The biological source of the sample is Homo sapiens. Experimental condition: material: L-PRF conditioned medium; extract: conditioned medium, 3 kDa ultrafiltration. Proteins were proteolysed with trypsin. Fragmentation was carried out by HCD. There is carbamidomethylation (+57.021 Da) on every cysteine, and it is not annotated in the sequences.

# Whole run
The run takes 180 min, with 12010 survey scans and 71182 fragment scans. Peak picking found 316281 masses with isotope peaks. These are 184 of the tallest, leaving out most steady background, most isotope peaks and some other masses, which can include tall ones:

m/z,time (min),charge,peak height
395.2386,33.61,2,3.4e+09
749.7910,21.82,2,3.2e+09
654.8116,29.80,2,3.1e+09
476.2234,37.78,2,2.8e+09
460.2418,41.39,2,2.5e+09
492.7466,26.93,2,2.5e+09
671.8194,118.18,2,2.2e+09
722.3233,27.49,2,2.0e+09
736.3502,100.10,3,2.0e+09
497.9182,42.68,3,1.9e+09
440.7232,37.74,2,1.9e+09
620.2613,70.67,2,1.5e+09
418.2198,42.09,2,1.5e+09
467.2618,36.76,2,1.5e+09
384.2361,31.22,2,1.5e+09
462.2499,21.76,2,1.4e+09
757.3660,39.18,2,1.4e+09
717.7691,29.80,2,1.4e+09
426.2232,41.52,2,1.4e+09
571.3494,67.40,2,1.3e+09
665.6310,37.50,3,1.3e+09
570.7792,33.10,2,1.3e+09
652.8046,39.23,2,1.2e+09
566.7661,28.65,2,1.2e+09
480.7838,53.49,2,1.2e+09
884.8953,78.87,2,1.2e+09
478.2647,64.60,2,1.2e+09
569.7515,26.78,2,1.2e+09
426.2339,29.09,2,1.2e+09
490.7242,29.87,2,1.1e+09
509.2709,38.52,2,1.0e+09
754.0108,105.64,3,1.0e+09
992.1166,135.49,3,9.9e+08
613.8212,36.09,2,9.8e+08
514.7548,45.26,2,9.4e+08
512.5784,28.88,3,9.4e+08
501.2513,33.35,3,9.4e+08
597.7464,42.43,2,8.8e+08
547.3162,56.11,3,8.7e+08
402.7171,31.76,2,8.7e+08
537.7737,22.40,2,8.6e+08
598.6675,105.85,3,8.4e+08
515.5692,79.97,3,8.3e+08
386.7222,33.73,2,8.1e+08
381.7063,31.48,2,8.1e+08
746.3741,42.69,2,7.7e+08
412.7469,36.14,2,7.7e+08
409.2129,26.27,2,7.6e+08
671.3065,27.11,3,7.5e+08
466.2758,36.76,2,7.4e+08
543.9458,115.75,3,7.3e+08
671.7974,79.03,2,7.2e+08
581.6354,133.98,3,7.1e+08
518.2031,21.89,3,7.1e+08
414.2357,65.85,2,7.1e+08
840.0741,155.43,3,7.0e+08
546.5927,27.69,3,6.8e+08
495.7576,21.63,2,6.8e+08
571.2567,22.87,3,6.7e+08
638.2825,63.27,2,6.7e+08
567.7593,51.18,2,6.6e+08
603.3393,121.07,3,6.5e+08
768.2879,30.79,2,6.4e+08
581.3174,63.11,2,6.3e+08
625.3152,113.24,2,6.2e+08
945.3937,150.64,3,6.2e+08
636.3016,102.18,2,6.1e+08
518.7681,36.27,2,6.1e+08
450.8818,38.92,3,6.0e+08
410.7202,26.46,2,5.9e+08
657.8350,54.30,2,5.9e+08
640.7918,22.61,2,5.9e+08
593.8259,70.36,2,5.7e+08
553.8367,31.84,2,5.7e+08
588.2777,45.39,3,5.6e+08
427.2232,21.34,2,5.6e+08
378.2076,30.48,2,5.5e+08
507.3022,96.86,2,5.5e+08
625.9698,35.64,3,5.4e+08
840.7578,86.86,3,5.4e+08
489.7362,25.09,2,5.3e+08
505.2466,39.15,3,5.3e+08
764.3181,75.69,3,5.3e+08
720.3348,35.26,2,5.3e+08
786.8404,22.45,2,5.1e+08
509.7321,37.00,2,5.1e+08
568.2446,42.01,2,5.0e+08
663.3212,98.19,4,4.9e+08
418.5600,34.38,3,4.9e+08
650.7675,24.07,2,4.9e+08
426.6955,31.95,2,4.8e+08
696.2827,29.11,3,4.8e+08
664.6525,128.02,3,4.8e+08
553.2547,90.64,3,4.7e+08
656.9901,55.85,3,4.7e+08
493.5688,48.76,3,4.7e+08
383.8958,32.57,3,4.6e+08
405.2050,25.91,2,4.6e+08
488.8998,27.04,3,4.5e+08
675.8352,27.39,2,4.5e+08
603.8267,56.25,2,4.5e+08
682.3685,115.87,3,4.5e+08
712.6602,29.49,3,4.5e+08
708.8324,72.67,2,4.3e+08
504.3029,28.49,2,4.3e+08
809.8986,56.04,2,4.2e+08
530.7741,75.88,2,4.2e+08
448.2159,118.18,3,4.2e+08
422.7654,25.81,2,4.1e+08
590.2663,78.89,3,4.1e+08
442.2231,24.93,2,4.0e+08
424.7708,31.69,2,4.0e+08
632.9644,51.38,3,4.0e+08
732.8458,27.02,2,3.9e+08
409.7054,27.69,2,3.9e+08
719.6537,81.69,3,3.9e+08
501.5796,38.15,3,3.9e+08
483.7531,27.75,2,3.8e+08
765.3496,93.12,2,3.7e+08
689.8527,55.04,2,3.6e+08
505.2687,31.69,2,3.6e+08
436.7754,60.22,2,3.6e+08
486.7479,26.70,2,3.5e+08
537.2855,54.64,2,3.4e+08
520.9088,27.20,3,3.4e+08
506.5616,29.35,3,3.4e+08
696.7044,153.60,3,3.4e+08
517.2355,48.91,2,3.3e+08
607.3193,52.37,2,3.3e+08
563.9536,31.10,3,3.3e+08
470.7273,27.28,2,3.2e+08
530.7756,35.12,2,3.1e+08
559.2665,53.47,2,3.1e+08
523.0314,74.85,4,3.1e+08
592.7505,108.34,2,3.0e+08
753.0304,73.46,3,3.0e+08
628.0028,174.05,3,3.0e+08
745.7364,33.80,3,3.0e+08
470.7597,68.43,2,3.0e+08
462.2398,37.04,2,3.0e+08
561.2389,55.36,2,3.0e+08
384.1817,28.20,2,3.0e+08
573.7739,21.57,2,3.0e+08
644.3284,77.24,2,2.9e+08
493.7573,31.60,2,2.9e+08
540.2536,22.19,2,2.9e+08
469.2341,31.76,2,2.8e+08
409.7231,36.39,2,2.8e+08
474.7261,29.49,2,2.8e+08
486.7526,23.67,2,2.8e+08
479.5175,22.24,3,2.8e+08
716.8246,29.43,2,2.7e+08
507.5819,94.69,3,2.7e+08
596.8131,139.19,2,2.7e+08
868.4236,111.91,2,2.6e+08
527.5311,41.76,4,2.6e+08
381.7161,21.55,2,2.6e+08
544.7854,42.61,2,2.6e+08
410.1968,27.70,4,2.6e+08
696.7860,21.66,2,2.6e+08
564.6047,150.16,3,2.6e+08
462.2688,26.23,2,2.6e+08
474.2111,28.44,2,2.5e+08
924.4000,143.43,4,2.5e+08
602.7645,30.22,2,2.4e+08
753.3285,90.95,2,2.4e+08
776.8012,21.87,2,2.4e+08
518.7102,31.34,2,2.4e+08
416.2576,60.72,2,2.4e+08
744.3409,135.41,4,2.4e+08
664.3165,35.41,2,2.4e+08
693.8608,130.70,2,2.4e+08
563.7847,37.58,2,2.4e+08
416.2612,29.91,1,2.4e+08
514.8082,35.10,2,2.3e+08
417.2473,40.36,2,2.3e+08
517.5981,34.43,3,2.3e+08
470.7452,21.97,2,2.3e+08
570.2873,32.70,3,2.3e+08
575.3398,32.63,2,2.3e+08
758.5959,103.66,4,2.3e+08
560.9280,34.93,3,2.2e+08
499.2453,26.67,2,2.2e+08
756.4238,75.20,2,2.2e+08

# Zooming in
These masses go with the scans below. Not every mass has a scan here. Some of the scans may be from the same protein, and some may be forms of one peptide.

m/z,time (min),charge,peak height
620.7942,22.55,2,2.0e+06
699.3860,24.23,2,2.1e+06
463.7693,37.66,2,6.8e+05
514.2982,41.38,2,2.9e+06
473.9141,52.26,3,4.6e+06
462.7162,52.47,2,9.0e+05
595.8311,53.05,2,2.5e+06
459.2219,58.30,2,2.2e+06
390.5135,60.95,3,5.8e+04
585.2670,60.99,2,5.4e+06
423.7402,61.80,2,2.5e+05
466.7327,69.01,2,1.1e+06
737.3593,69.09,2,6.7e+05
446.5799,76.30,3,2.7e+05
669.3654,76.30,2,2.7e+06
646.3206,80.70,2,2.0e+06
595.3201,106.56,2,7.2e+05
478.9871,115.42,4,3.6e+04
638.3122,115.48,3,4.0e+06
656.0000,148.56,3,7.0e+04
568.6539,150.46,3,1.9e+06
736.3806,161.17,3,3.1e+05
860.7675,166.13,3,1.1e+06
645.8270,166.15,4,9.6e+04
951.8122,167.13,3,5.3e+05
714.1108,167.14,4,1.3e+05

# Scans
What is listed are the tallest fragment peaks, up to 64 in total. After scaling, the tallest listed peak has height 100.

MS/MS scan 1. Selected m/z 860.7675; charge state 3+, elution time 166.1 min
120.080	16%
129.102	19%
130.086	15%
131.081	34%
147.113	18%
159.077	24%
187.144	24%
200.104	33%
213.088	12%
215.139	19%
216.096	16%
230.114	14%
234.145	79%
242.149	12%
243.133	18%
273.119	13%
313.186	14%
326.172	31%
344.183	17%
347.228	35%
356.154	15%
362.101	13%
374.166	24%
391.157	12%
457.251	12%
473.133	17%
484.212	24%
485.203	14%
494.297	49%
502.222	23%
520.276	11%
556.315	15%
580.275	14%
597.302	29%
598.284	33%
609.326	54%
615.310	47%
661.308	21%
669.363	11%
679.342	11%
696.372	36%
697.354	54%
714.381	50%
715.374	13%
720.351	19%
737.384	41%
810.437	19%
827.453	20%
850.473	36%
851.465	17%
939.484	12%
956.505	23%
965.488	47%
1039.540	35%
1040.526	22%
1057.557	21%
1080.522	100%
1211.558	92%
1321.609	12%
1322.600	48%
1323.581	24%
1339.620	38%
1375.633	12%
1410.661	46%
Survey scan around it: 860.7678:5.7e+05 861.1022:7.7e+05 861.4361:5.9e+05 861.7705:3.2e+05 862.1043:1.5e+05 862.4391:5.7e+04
Annotated peaks:
147.113: y1 +K
234.145: y2 +S
347.228: y3 +L
494.297: y4 +F
609.326: y5 +D
737.384: y6 +Q
850.473: y7 +L
965.488: y8 +D
1080.522: y9 +D
1211.558: y10 +M
1339.620: y11 +Q
1410.661: y12 +A
159.077: b2 +SA
273.119: b3 +N
374.166: b4 +T
502.222: b5 +Q
615.310: b6 +L
714.381: b7 +V
827.453: b8 +L
956.505: b9 +E
1057.557: b10 +T
129.102: y1-H2O
130.086: y1-NH3
720.351: y6-NH3
1321.609: y11-H2O
1322.600: y11-NH3
661.308: y11-H2O²⁺
356.154: b4-H2O
484.212: b5-H2O
485.203: b5-NH3
597.302: b6-H2O
598.284: b6-NH3
696.372: b7-H2O
697.354: b7-NH3
810.437: b8-NH3
939.484: b9-NH3
1039.540: b10-H2O
1040.526: b10-NH3
131.081: a2
187.144: int(TL-CO)
200.104: int(AQ)
215.139: int(TL)
216.096: int(NT)
230.114: int(TQ)
242.149: int(QL)
243.133: int(LE)
313.186: int(LAQ)
326.172: int(LET-H2O)
344.183: int(LET)
362.101: int(MDD)
120.080: imm(F)
First choice: SANTQLVLETLAQMDDLQDFLSK
Reliability: 0.99
Other contenders: none close

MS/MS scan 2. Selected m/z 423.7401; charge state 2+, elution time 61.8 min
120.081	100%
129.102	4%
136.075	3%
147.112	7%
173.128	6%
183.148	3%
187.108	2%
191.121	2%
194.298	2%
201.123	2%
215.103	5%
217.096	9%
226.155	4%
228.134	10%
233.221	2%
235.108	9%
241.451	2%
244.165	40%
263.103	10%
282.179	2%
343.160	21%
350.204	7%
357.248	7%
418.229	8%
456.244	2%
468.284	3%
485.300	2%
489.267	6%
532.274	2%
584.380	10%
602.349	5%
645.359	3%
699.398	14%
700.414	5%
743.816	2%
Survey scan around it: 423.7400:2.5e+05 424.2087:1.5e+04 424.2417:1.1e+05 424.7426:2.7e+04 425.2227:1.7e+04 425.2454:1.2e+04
Annotated peaks:
147.112: y1 +K
244.165: y2 +P
357.248: y3 +I
485.300: y4 +Q
584.380: y5 +V
699.398: y6 +D
350.204: y6²⁺
263.103: b2 +FD
129.102: y1-H2O
226.155: y2-H2O
468.284: y4-NH3
235.108: a2
187.108: int(DV-CO)
215.103: int(DV)
228.134: int(VQ)
343.160: int(DVQ)
456.244: int(DVQI)
120.081: imm(F)
First choice: FDVQIPK
Reliability: 0.99
Other contenders: none close

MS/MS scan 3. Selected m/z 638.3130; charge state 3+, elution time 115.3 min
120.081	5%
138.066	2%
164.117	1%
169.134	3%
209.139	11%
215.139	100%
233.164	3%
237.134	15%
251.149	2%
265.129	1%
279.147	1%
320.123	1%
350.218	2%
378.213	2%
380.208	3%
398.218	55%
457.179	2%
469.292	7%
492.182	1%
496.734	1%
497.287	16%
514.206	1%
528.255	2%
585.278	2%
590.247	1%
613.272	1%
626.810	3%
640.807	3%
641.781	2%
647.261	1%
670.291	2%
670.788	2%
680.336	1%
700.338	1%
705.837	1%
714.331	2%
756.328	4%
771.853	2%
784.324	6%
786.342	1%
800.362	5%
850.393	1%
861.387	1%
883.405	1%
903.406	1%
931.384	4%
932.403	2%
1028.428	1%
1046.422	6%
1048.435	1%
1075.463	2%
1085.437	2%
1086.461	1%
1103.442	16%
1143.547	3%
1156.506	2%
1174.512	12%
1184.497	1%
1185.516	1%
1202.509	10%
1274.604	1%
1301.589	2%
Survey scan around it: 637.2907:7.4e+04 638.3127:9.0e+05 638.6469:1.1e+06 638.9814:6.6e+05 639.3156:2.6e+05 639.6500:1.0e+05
Annotated peaks:
215.139: y2 +PV
398.218: b3 +FLH
497.287: b4 +V
1143.547: b10
640.807: b11²⁺ +H
771.853: b13²⁺ +FD
800.362: b14²⁺ +G
1301.589: y12-H2O
380.208: b3-H2O
233.164: a2
469.292: a4
209.139: int(HV-CO)
237.134: int(HV)
251.149: int(LH)
320.123: int(FDG)
350.218: int(LHV)
590.247: int(PDTFE)
120.081: imm(F)
First choice: FLHVPDTFEGHFDGVPV
Reliability: 0.99
Other contenders: none close

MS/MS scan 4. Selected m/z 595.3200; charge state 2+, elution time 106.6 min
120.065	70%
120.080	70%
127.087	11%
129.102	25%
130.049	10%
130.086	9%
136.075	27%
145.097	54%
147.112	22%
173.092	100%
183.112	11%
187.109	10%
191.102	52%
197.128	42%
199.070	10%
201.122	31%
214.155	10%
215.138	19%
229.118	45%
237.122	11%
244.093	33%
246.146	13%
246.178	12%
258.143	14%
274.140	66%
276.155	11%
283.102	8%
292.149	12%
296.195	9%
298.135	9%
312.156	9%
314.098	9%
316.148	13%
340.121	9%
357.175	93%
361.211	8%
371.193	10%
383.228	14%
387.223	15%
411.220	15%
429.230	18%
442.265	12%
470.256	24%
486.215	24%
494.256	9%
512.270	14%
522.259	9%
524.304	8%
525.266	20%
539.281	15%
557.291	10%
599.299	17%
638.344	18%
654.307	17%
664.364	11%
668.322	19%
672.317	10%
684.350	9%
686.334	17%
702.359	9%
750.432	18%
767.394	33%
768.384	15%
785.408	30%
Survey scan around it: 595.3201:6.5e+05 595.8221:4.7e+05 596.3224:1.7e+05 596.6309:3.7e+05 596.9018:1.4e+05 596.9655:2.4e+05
Annotated peaks:
120.065: y1 +T
191.102: y2 +A
292.149: y3 +T
229.118: b2 +LD
357.175: b3 +Q
470.256: b4 +I
599.299: b5 +E
686.334: b6 +S
785.408: b7 +V
173.092: y2-H2O
274.140: y3-H2O
387.223: y4-H2O
702.359: y7-H2O
668.322: b6-H2O
767.394: b7-H2O
201.122: a2
442.265: a4
187.109: int(SV)
197.128: int(IT-H2O)
215.138: int(IT)
244.093: int(DQ)
316.148: int(ESV)
371.193: int(QIE)
429.230: int(IESV)
486.215: int(DQIE)
First choice: LDQIESVITAT
Reliability: 0.99
Other contenders: none close

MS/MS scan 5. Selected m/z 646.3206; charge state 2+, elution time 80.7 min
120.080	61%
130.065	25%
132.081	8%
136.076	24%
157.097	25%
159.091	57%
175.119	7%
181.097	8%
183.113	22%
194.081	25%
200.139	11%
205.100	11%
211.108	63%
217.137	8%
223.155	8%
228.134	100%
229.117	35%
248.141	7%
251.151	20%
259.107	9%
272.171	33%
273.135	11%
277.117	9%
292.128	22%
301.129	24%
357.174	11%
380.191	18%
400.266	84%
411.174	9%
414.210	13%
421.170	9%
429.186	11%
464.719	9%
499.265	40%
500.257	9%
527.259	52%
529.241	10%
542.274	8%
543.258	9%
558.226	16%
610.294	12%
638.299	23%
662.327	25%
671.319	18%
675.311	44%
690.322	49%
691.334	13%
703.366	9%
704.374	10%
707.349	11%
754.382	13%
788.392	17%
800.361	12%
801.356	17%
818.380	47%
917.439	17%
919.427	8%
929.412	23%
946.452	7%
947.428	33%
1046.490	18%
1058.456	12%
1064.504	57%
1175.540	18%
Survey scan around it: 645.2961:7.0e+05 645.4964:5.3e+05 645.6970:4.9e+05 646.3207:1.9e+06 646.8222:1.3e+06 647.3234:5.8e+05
Annotated peaks:
675.311: y5
788.392: y6 +L
1064.504: y8 +FE
228.134: b2 +VQ
754.382: b6
917.439: b7 +Y
229.117: y2-H2O
357.174: y3-H2O
1046.490: y8-H2O
1175.540: y9-NH3
211.108: b2-NH3
200.139: a2
380.191: int(ELH)
414.210: int(LHY)
421.170: int(YQE)
429.186: int(HYQ)
527.259: int(FELH)
542.274: int(LHYQ)
543.258: int(ELHY)
558.226: int(HYQE)
120.080: imm(F)
136.076: imm(Y)
First choice: VQFELHYQEV
Reliability: 0.99
Other contenders: none close

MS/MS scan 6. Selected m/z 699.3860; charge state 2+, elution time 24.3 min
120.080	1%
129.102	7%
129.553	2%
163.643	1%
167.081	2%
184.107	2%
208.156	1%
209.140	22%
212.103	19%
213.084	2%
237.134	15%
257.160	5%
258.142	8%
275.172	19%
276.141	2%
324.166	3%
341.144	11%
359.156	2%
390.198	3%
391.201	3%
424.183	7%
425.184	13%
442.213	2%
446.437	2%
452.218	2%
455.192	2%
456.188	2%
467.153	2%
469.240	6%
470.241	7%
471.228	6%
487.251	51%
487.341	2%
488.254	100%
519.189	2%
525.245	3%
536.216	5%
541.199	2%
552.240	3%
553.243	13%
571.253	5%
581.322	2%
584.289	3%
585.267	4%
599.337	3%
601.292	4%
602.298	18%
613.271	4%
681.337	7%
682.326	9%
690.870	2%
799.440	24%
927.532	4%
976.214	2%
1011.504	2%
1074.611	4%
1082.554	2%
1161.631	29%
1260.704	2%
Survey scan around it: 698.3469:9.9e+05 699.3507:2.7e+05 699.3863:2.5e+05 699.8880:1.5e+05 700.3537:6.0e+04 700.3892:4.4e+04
Annotated peaks:
799.440: y7
927.532: y8 +K
1074.611: y9 +F
1161.631: y10 +S
581.322: y10²⁺
1260.704: y11 +V
237.134: b2 +HV
324.166: b3 +S
471.228: b4 +F
599.337: b5 +K
209.140: a2
690.870: prec-NH3²⁺
120.080: imm(F)
First choice: HVSFKPTVAQQR
Reliability: 0.75
Other contenders: none of these (prob. 0.25)

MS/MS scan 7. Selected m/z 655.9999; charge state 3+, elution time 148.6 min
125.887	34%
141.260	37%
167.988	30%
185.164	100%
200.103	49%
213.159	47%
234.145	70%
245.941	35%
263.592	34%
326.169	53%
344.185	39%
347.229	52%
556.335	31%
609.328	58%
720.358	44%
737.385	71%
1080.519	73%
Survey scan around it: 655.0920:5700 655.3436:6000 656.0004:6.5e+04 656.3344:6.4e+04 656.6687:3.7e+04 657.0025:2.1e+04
Relative to scan 1, this peptide measures about 614.30 Da lighter. The peaks in common include that scan's y2, y3, y5, y6 and y9.
Annotated peaks:
234.145: y2 +SK
347.229: y3 +L
609.328: y5 +DF
737.385: y6 +Q
1080.519: y9 +DDL
213.159: b2 +VL
556.335: b5 +ETL
720.358: y6-NH3
185.164: a2
200.103: int(AQ)
First choice: VLETLAQMDDLQDFLSK
Reliability: 0.90
Other contenders: none close

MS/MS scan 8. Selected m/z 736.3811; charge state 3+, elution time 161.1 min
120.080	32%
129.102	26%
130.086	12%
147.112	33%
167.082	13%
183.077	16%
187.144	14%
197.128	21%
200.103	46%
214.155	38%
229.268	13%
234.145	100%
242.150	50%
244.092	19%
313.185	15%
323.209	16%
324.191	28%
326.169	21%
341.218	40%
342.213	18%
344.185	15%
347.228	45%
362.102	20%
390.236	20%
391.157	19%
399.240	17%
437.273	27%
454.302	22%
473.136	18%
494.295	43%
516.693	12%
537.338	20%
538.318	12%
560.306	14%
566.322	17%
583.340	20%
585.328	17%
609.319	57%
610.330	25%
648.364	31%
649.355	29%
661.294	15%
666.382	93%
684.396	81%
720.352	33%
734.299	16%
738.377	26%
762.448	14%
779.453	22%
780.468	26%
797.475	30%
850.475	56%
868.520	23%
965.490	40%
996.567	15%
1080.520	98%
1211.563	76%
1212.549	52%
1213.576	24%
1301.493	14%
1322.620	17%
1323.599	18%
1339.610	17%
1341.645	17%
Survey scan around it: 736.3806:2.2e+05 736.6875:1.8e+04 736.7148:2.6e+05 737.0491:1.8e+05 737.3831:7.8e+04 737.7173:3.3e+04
Relative to scan 7, the neutral mass is about 241.14 Da heavier. Shared peaks include scan 7's y2, y3, y5 and y9. Shifted by that mass: that scan's b2 to 454.302 (b4 here), b5 to 797.475 (b7 here).
Annotated peaks:
147.112: y1 +K
234.145: y2 +S
347.228: y3 +L
494.295: y4 +F
609.319: y5 +D
850.475: y7 +LQ
965.490: y8 +D
1080.520: y9 +D
1211.563: y10 +M
1339.610: y11 +Q
242.150: b2 +QL
341.218: b3 +V
454.302: b4 +L
583.340: b5 +E
684.396: b6 +T
797.475: b7 +L
868.520: b8 +A
996.567: b9 +Q
129.102: y1-H2O
130.086: y1-NH3
720.352: y6-NH3
323.209: b3-H2O
324.191: b3-NH3
437.273: b4-NH3
566.322: b5-NH3
666.382: b6-H2O
779.453: b7-H2O
214.155: a2
200.103: int(AQ)
244.092: int(QD)
313.185: int(LAQ)
362.102: int(MDD)
391.157: int(QDF)
120.080: imm(F)
First choice: QLVLETLAQMDDLQDFLSK
Reliability: 0.99
Other contenders: none close

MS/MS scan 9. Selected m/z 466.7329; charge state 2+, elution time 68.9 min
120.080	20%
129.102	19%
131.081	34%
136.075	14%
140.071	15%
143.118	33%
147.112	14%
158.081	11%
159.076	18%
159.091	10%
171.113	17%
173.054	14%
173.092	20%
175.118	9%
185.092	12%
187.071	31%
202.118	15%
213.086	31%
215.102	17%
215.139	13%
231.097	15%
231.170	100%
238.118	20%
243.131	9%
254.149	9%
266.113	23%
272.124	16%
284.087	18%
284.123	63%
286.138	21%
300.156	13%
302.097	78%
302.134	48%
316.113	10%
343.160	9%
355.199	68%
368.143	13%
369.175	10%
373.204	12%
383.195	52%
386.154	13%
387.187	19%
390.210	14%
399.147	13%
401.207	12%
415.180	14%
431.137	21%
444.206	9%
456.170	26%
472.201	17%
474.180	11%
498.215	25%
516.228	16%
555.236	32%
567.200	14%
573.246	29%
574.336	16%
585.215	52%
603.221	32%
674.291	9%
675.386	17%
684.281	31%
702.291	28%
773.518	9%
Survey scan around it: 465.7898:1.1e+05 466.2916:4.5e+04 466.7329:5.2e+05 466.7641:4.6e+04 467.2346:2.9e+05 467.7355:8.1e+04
Annotated peaks:
231.170: y2 +LV
231.097: b2 +ET
302.134: b3 +A
401.207: b4 +V
516.228: b5 +D
573.246: b6 +G
702.291: b7 +E
213.086: b2-H2O
284.123: b3-H2O
383.195: b4-H2O
498.215: b5-H2O
555.236: b6-H2O
684.281: b7-H2O
373.204: a4
272.124: int(VDG)
284.087: int(DGE-H2O)
286.138: int(AVD)
300.156: int(GEL)
302.097: int(DGE)
343.160: int(AVDG)
387.187: int(TAVD)
415.180: int(DGEL)
First choice: ETAVDGELV
Reliability: 0.99
Other contenders: none close

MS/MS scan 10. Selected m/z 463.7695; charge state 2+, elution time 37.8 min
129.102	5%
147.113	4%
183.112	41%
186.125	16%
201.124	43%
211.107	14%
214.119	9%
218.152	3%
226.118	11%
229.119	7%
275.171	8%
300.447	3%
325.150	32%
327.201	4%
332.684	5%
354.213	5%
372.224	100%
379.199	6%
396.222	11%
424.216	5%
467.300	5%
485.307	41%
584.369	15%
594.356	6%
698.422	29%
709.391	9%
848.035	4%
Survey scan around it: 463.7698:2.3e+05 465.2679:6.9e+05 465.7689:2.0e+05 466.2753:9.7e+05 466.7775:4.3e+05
Annotated peaks:
147.113: y1 +K
218.152: y2 +A
275.171: y3 +G
372.224: y4 +P
485.307: y5 +L
584.369: y6 +V
698.422: y7 +N
229.119: b2 +EV
709.391: b7
129.102: y1-H2O
354.213: y4-H2O
211.107: b2-H2O
325.150: b3-H2O
424.216: b4-H2O
201.124: a2
186.125: int(VN-CO)
214.119: int(VN)
226.118: int(PGA)
327.201: int(NVL)
First choice: EVNVLPGAK
Reliability: 0.99
Other contenders: none close

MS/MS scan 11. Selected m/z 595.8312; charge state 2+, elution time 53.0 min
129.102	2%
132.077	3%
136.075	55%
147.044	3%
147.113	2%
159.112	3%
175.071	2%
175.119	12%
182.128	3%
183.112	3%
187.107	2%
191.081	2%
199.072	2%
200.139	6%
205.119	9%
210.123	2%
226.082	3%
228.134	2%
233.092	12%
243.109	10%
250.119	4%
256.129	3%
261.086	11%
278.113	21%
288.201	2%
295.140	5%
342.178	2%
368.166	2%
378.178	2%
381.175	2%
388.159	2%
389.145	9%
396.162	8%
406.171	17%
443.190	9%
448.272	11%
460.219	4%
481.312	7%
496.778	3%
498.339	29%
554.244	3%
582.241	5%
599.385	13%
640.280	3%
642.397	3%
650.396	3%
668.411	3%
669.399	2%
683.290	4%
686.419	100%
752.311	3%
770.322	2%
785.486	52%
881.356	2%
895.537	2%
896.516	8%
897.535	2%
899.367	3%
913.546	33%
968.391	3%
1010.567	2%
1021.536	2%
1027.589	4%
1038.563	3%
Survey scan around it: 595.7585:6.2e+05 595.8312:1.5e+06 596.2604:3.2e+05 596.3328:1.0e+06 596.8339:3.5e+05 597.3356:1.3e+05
Annotated peaks:
175.119: y1 +R
288.201: y2 +L
498.339: y4 +PL
599.385: y5 +T
686.419: y6 +S
785.486: y7 +V
913.546: y8 +Q
1027.589: y9 +N
278.113: b2 +YN
406.171: b3 +Q
481.312: y4-NH3
668.411: y6-H2O
669.399: y6-NH3
895.537: y8-H2O
896.516: y8-NH3
448.272: y8-H2O²⁺
1010.567: y9-NH3
261.086: b2-NH3
388.159: b3-H2O
389.145: b3-NH3
250.119: a2
378.178: a3
159.112: int(VS-CO)
187.107: int(VS)
200.139: int(QV-CO)
228.134: int(QV)
243.109: int(NQ)
342.178: int(NQV)
136.075: imm(Y)
First choice: YNQVSTPLLR
Reliability: 0.99
Other contenders: none close

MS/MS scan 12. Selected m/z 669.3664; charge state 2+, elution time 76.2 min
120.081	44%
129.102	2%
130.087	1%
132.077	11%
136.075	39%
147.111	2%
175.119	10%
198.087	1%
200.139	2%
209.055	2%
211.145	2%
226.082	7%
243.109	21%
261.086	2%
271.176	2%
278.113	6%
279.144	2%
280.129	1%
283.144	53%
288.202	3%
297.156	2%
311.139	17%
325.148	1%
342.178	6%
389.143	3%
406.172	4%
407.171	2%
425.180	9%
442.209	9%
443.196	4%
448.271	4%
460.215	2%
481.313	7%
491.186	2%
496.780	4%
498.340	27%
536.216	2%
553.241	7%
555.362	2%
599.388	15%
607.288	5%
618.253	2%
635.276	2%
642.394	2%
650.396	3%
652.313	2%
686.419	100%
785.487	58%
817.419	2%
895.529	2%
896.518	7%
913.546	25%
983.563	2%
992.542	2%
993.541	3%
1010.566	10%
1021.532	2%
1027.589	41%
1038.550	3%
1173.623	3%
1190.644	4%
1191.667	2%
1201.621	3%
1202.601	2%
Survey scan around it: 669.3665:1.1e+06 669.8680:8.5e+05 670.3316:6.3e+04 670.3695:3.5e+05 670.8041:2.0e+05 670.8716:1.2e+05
Against scan 11, this peptide measures about 147.07 Da heavier. Shared peaks include that scan's y1, y2, y4, y5, y6, y7, y8 and y9. Shifted by that mass: scan 11's b2 to 425.180 (b3 here), b3 to 553.241 (b4 here).
Annotated peaks:
175.119: y1 +R
288.202: y2 +L
498.340: y4 +PL
599.388: y5 +T
686.419: y6 +S
785.487: y7 +V
913.546: y8 +Q
1027.589: y9 +N
1190.644: y10 +Y
311.139: b2 +FY
425.180: b3 +N
553.241: b4 +Q
652.313: b5 +V
271.176: y2-NH3
481.313: y4-NH3
895.529: y8-H2O
896.518: y8-NH3
448.271: y8-H2O²⁺
1010.566: y9-NH3
1173.623: y10-NH3
407.171: b3-H2O
536.216: b4-NH3
635.276: b5-NH3
283.144: a2
211.145: int(PL)
243.109: int(NQ)
278.113: int(YN)
342.178: int(NQV)
406.172: int(YNQ)
120.081: imm(F)
136.075: imm(Y)
First choice: FYNQVSTPLLR
Reliability: 0.99
Other contenders: none close

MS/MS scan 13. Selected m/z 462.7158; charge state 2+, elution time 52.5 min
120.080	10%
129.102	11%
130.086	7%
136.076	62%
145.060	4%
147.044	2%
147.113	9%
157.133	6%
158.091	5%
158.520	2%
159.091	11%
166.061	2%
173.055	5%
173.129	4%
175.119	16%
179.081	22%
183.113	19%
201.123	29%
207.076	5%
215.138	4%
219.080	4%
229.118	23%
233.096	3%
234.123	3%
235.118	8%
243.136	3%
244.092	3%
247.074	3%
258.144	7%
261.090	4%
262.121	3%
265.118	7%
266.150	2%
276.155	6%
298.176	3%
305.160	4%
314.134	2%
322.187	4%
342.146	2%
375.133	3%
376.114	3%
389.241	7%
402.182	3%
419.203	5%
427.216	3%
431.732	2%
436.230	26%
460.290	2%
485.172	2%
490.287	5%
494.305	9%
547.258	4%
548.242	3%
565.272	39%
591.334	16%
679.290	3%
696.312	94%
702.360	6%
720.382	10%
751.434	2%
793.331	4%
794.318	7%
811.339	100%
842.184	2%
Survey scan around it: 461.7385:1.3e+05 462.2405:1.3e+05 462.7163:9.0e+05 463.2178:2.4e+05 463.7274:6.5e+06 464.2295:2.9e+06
Annotated peaks:
175.119: y1 +R
322.187: y2 +F
436.230: y3 +N
565.272: y4 +E
696.312: y5 +M
811.339: y6 +D
229.118: b2 +LD
158.091: y1-NH3
305.160: y2-NH3
419.203: y3-NH3
547.258: y4-H2O
548.242: y4-NH3
679.290: y5-NH3
793.331: y6-H2O
794.318: y6-NH3
342.146: b3-H2O
201.123: a2
219.080: int(DM-CO)
233.096: int(ME-CO)
234.123: int(NF-CO)
244.092: int(EN)
247.074: int(DM)
261.090: int(ME)
262.121: int(NF)
375.133: int(MEN)
376.114: int(DME)
120.080: imm(F)
First choice: LDMENFR
Reliability: 0.99
Other contenders: none close

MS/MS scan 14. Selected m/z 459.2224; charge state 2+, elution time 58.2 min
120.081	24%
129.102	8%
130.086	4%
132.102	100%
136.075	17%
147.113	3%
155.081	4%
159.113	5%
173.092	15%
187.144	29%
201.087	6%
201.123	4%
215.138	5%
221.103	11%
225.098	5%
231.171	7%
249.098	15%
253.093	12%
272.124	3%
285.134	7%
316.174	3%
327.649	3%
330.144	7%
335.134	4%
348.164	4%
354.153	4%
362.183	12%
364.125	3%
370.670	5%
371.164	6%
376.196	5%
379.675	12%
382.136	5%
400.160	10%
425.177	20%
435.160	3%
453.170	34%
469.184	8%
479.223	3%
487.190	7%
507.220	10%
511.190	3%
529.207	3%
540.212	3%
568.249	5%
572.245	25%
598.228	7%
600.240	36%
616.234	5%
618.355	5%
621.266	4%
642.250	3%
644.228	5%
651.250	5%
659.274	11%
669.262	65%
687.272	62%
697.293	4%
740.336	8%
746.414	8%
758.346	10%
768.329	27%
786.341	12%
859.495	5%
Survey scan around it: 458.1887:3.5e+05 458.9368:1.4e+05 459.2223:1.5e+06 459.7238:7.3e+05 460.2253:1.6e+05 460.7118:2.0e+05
Annotated peaks:
132.102: y1 +I
231.171: y2 +V
201.087: b2 +AE
453.170: b4 +DH
600.240: b5 +F
687.272: b6 +S
786.341: b7 +V
435.160: b4-H2O
669.262: b6-H2O
335.134: b6-H2O²⁺
768.329: b7-H2O
173.092: a2
425.177: a4
572.245: a5
659.274: a6
758.346: a7
225.098: int(DH-CO)
253.093: int(DH)
285.134: int(HF)
364.125: int(EDH-H2O)
382.136: int(EDH)
400.160: int(DHF)
487.190: int(DHFS)
529.207: int(EDHF)
120.081: imm(F)
First choice: AEDHFSVI
Reliability: 0.98
Other contenders: none close

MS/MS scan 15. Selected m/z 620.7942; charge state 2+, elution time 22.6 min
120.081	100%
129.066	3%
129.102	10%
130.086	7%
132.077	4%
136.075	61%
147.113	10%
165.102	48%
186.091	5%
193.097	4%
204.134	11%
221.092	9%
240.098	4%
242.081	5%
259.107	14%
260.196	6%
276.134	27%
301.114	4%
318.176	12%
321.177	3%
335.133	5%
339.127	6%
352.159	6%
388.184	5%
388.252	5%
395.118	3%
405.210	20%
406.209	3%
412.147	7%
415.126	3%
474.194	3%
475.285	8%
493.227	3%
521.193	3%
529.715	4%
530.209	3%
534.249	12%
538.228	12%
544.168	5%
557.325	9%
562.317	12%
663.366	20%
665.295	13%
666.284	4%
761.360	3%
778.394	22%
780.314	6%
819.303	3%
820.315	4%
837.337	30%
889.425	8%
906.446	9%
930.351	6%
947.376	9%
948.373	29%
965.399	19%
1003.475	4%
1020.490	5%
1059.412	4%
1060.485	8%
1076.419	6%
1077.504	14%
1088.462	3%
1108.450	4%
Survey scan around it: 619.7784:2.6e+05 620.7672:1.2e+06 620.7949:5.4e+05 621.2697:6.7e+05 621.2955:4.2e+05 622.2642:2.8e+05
Annotated peaks:
147.113: y1 +K
260.196: y2 +L
388.252: y3 +Q
475.285: y4 +S
562.317: y5 +S
663.366: y6 +T
778.394: y7 +D
906.446: y8 +Q
1020.490: y9 +N
1077.504: y10 +G
221.092: b2 +YG
335.133: b3 +N
129.102: y1-H2O
130.086: y1-NH3
761.360: y7-NH3
889.425: y8-NH3
1003.475: y9-NH3
1060.485: y10-NH3
193.097: a2
136.075: imm(Y)
First choice: YGNQDTSSQLK
Reliability: 0.99
Other contenders: none close

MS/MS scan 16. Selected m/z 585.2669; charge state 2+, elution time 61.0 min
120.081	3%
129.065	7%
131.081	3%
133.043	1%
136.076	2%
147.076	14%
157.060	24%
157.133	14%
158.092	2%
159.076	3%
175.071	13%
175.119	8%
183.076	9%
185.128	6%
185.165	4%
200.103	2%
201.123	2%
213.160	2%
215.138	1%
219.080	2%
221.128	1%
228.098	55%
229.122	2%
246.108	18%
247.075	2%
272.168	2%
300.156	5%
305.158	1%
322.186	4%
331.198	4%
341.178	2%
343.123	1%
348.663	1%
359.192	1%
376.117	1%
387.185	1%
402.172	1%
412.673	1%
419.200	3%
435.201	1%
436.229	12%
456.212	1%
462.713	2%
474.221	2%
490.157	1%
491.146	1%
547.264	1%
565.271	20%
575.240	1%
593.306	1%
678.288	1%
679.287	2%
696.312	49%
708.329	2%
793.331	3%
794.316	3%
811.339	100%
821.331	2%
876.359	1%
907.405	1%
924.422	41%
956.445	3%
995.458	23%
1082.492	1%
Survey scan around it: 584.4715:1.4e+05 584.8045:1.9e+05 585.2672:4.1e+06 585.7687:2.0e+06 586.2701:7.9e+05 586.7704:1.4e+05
Against scan 13, the neutral mass is about 245.10 Da heavier. Shared peaks include scan 13's y1, y2, y3, y4, y5 and y6. Shifted by that mass: scan 13's b2 to 474.221 (b5 here).
Annotated peaks:
175.119: y1 +R
322.186: y2 +F
436.229: y3 +N
565.271: y4 +E
696.312: y5 +M
348.663: y5²⁺
811.339: y6 +D
924.422: y7 +L
462.713: y7²⁺
995.458: y8 +A
1082.492: y9 +S
175.071: b2 +SS
246.108: b3 +A
359.192: b4 +L
474.221: b5 +D
158.092: y1-NH3
305.158: y2-NH3
419.200: y3-NH3
547.264: y4-H2O
679.287: y5-NH3
793.331: y6-H2O
794.316: y6-NH3
157.060: b2-H2O
228.098: b3-H2O
341.178: b4-H2O
456.212: b5-H2O
147.076: a2
331.198: a4
131.081: int(SA-CO)
157.133: int(AL-CO)
159.076: int(SA)
185.128: int(AL)
219.080: int(DM-CO)
247.075: int(DM)
300.156: int(ALD)
376.117: int(DME)
387.185: int(SALD)
490.157: int(DMEN)
120.081: imm(F)
First choice: SSALDMENFR
Reliability: 0.99
Other contenders: none close

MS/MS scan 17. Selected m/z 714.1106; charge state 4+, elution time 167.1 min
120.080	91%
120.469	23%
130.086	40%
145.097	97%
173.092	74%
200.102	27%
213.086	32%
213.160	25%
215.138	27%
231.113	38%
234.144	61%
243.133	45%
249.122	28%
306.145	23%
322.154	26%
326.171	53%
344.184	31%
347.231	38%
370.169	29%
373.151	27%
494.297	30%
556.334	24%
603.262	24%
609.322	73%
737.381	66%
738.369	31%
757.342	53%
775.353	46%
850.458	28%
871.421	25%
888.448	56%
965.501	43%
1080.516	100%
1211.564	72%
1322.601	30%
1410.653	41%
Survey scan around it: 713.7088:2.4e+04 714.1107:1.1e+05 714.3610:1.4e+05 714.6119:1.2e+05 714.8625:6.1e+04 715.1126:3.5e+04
Against scan 1, the neutral mass is about 273.13 Da heavier. Recurring here: that scan's y4, y5, y6, y7, y8, y9, y10 and y12. Shifted by that mass: scan 1's b5 to 775.353 (b8 here), b6 to 888.448 (b9 here).
Annotated peaks:
234.144: y2 +SK
347.231: y3 +L
494.297: y4 +F
609.322: y5 +D
737.381: y6 +Q
850.458: y7 +L
965.501: y8 +D
1080.516: y9 +D
1211.564: y10 +M
1410.653: y12 +AQ
173.092: b2 +TA
775.353: b8
888.448: b9 +L
130.086: y1-NH3
1322.601: y11-NH3
757.342: b8-H2O
871.421: b9-NH3
145.097: a2
200.102: int(AQ)
213.160: int(LV)
215.138: int(TL)
243.133: int(LE)
120.080: imm(F)
First choice: TATSANTQLVLETLAQMDDLQDFLSK
Reliability: 0.99
Other contenders: none close

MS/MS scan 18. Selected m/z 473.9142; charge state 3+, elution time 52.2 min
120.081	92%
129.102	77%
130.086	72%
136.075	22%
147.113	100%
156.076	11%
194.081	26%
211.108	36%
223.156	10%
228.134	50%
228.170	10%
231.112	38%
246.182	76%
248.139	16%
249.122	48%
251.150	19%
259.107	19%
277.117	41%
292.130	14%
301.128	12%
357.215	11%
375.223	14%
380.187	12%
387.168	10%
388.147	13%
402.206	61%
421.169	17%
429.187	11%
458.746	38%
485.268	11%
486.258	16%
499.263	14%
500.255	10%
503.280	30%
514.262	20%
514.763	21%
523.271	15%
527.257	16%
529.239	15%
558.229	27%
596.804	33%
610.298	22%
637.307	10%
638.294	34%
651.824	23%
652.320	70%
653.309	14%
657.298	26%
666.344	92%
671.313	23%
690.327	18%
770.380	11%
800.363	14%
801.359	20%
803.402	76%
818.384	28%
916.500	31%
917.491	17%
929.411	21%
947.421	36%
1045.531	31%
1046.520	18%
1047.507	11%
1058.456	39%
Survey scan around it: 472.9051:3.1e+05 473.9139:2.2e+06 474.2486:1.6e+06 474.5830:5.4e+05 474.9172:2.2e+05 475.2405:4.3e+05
Compared with scan 5, the neutral mass is about 128.09 Da heavier. Recurring here: scan 5's b2. Shifted by that mass: scan 5's y5 to 803.402 (y6 here), y6 to 916.500 (y7 here).
Annotated peaks:
147.113: y1 +K
246.182: y2 +V
375.223: y3 +E
503.280: y4 +Q
666.344: y5 +Y
803.402: y6 +H
402.206: y6²⁺
916.500: y7 +L
458.746: y7²⁺
1045.531: y8 +E
523.271: y8²⁺
596.804: y9²⁺ +F
228.134: b2 +VQ
637.307: b10²⁺
129.102: y1-H2O
130.086: y1-NH3
228.170: y2-H2O
357.215: y3-H2O
485.268: y4-H2O
486.258: y4-NH3
514.763: y8-NH3²⁺
651.824: y10-H2O²⁺
652.320: y10-NH3²⁺
211.108: b2-NH3
223.156: int(LH-CO)
249.122: int(FE-CO)
251.150: int(LH)
259.107: int(FE-H2O)
277.117: int(FE)
292.130: int(YQ)
301.128: int(HY)
421.169: int(YQE)
429.187: int(HYQ)
527.257: int(FELH)
558.229: int(HYQE)
120.081: imm(F)
136.075: imm(Y)
First choice: VQFELHYQEVK
Reliability: 0.99
Other contenders: none close

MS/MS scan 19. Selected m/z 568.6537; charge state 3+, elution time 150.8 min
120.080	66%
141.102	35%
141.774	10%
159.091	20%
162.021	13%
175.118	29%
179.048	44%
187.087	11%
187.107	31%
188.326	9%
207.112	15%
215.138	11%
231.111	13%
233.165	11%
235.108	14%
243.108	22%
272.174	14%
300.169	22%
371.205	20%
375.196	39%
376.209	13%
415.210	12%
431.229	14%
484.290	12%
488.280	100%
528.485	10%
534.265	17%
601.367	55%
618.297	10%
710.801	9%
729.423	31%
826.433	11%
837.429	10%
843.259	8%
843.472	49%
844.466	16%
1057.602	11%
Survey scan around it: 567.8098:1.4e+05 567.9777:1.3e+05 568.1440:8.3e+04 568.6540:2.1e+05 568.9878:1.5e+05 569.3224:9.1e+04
Annotated peaks:
175.118: y1 +R
375.196: y3 +AE
488.280: y4 +L
601.367: y5 +L
729.423: y6 +Q
843.472: y7 +N
1057.602: y9 +TI
300.169: b2 +LW
371.205: b3 +A
534.265: b4 +Y
826.433: y7-NH3
272.174: a2
207.112: int(AY-CO)
215.138: int(LT)
235.108: int(AY)
243.108: int(NQ)
159.091: imm(W)
First choice: LWAYLTINQLLAER
Reliability: 0.99
Other contenders: none close

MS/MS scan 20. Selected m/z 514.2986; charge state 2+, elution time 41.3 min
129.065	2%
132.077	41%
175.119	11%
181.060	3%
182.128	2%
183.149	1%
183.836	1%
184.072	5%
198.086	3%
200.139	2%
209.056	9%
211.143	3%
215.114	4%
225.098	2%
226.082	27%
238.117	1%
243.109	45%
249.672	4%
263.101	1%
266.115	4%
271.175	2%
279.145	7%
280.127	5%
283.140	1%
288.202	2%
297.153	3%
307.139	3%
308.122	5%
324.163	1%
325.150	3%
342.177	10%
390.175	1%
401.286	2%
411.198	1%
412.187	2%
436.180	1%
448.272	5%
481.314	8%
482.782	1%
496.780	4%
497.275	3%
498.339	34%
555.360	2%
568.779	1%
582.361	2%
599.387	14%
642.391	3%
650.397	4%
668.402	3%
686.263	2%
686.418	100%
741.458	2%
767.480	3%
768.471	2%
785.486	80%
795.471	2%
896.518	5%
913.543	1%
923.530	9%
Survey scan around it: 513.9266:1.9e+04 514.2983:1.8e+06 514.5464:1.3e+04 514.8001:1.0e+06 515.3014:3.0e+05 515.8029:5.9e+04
Compared with scan 11, the neutral mass is about 163.07 Da lighter. Shared peaks include scan 11's y1, y2, y4, y5, y6, y7 and y8. Shifted by that mass: that scan's b3 to 243.109 (b2 here).
Annotated peaks:
175.119: y1 +R
288.202: y2 +L
401.286: y3 +L
498.339: y4 +P
249.672: y4²⁺
599.387: y5 +T
686.418: y6 +S
785.486: y7 +V
913.543: y8 +Q
243.109: b2 +NQ
342.177: b3 +V
271.175: y2-NH3
481.314: y4-NH3
582.361: y5-NH3
668.402: y6-H2O
767.480: y7-H2O
896.518: y8-NH3
448.272: y8-H2O²⁺
225.098: b2-H2O
226.082: b2-NH3
324.163: b3-H2O
325.150: b3-NH3
411.198: b4-H2O
215.114: a2
183.149: int(PL-CO)
211.143: int(PL)
First choice: NQVSTPLLR
Reliability: 0.99
Other contenders: none close

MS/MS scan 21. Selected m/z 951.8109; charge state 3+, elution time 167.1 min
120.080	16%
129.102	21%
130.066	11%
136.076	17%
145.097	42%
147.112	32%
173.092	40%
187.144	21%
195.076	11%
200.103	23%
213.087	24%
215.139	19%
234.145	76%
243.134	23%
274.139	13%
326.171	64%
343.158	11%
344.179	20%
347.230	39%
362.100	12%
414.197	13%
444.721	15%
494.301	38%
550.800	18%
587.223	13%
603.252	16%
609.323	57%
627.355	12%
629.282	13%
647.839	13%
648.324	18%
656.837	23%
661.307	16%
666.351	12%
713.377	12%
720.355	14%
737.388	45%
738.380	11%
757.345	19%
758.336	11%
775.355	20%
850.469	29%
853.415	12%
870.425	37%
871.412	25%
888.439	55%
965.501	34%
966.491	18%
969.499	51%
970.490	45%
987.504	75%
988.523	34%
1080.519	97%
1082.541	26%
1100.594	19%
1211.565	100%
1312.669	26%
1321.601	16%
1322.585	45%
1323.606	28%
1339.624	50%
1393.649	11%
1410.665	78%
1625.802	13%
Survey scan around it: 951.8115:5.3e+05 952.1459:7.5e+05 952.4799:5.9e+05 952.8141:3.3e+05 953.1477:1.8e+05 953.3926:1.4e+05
The same neutral mass as scan 17, in a different charge state and at about the same time. The peaks in common include that scan's y4, y5, y6, y7, y8, y9, y10 and y12.
Annotated peaks:
147.112: y1 +K
234.145: y2 +S
347.230: y3 +L
494.301: y4 +F
609.323: y5 +D
737.388: y6 +Q
850.469: y7 +L
965.501: y8 +D
1080.519: y9 +D
1211.565: y10 +M
1339.624: y11 +Q
1410.665: y12 +A
173.092: b2 +TA
274.139: b3 +T
775.355: b8
888.439: b9 +L
987.504: b10 +V
1100.594: b11 +L
129.102: y1-H2O
720.355: y6-NH3
1321.601: y11-H2O
1322.585: y11-NH3
661.307: y11-H2O²⁺
1393.649: y12-NH3
343.158: b4-H2O
414.197: b5-H2O
629.282: b7-H2O
757.345: b8-H2O
758.336: b8-NH3
870.425: b9-H2O
871.412: b9-NH3
969.499: b10-H2O
970.490: b10-NH3
1312.669: b13-H2O
145.097: a2
187.144: int(TL-CO)
200.103: int(AQ)
215.139: int(TL)
243.134: int(LE)
326.171: int(LET-H2O)
344.179: int(LET)
362.100: int(MDD)
120.080: imm(F)
First choice: TATSANTQLVLETLAQMDDLQDFLSK
Reliability: 0.99
Other contenders: none close

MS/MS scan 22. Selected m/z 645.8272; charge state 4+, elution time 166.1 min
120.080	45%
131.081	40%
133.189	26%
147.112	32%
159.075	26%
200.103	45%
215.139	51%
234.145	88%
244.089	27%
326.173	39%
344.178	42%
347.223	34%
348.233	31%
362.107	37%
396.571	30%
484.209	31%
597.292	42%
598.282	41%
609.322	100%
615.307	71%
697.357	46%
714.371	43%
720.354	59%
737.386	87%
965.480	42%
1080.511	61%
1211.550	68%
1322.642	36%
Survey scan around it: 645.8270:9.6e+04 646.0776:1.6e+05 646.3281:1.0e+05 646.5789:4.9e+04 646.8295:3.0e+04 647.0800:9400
Same neutral mass as scan 1, in a different charge state and at about the same time. The peaks in common include that scan's y1, y2, y3, y5, y6, y8, y9 and y10.
Annotated peaks:
147.112: y1 +K
234.145: y2 +S
347.223: y3 +L
609.322: y5 +DF
737.386: y6 +Q
965.480: y8 +DL
1080.511: y9 +D
1211.550: y10 +M
159.075: b2 +SA
615.307: b6
714.371: b7 +V
720.354: y6-NH3
484.209: b5-H2O
597.292: b6-H2O
598.282: b6-NH3
697.357: b7-NH3
131.081: a2
200.103: int(AQ)
215.139: int(TL)
244.089: int(QD)
344.178: int(LET)
120.080: imm(F)
First choice: SANTQLVLETLAQMDDLQDFLSK
Reliability: 0.99
Other contenders: none close

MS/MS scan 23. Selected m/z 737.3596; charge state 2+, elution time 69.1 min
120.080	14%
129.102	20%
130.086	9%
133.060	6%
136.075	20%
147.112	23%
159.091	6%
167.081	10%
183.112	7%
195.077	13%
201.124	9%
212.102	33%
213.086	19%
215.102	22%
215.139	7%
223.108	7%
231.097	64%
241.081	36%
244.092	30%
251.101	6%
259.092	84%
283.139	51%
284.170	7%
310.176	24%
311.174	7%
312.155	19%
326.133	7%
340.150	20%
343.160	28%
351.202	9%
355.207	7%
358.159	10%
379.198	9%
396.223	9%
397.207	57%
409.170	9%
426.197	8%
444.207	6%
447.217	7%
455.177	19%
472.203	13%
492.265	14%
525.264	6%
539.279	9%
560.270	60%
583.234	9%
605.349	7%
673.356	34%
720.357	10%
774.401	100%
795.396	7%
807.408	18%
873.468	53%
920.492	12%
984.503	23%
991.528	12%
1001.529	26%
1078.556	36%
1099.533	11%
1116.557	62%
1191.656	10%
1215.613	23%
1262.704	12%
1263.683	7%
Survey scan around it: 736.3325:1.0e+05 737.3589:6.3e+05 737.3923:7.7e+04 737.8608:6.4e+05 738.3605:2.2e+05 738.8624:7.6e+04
Annotated peaks:
147.112: y1 +K
310.176: y2 +Y
397.207: y3 +S
560.270: y4 +Y
673.356: y5 +L
774.401: y6 +T
873.468: y7 +V
1001.529: y8 +Q
1116.557: y9 +D
1215.613: y10 +V
259.092: b2 +EE
358.159: b3 +V
129.102: y1-H2O
130.086: y1-NH3
379.198: y3-H2O
984.503: y8-NH3
492.265: y8-H2O²⁺
1099.533: y9-NH3
241.081: b2-H2O
340.150: b3-H2O
455.177: b4-H2O
583.234: b5-H2O
231.097: a2
183.112: int(VT-H2O)
201.124: int(VT)
215.102: int(VD)
215.139: int(TL)
223.108: int(YS-CO)
244.092: int(DQ)
251.101: int(YS)
343.160: int(VDQ)
444.207: int(DQVT)
472.203: int(EVDQ)
136.075: imm(Y)
First choice: EEVDQVTLYSYK
Reliability: 0.99
Other contenders: none close

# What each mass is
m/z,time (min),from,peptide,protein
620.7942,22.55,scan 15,YGNQDTSSQLK,ITIH2
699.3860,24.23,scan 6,HVSFKPTVAQQR (uncertain),"ITIH2, if the peptide is right"
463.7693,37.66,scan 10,EVNVLPGAK,ITIH2
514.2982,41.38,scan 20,NQVSTPLLR,ITIH2
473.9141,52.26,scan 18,VQFELHYQEVK,ITIH2
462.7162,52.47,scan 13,LDMENFR,ITIH2
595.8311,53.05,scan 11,YNQVSTPLLR,ITIH2
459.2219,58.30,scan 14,AEDHFSVI,ITIH2
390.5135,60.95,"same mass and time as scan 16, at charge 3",SSALDMENFR,ITIH2
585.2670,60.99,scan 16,SSALDMENFR,ITIH2
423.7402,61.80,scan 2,FDVQIPK,ITIH2
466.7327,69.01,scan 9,ETAVDGELV,ITIH2
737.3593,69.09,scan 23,EEVDQVTLYSYK,ITIH2
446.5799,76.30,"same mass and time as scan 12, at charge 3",FYNQVSTPLLR,ITIH2
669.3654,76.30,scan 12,FYNQVSTPLLR,ITIH2
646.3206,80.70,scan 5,VQFELHYQEV,ITIH2
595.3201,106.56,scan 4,LDQIESVITAT,ITIH2
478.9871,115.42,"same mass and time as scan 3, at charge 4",FLHVPDTFEGHFDGVPV,ITIH2
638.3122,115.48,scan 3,FLHVPDTFEGHFDGVPV,ITIH2
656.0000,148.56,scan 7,VLETLAQMDDLQDFLSK,ITIH2
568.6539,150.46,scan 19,LWAYLTINQLLAER,ITIH2
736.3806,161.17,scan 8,QLVLETLAQMDDLQDFLSK,ITIH2
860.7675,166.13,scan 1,SANTQLVLETLAQMDDLQDFLSK,ITIH2
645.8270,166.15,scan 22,SANTQLVLETLAQMDDLQDFLSK,ITIH2
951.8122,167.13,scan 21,TATSANTQLVLETLAQMDDLQDFLSK,ITIH2
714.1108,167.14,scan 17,TATSANTQLVLETLAQMDDLQDFLSK,ITIH2

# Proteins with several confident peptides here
- Scans 1, 2, 3, 4, 5, 7, 8, 9, 10, 11, 12, 13, 14, 15, 16, 17, 18, 19, 20, 21, 22 and 23: 20 peptides of Inter-alpha-trypsin inhibitor heavy chain H2 (ITIH2, P19823). These scans cover residues 65-76, 106-112, 157-166, 168-187, 223-239, 266-274, 342-349, 477-487, 489-499, 538-571 and 583-596 of its 946 residues. Scan 6 may belong here too.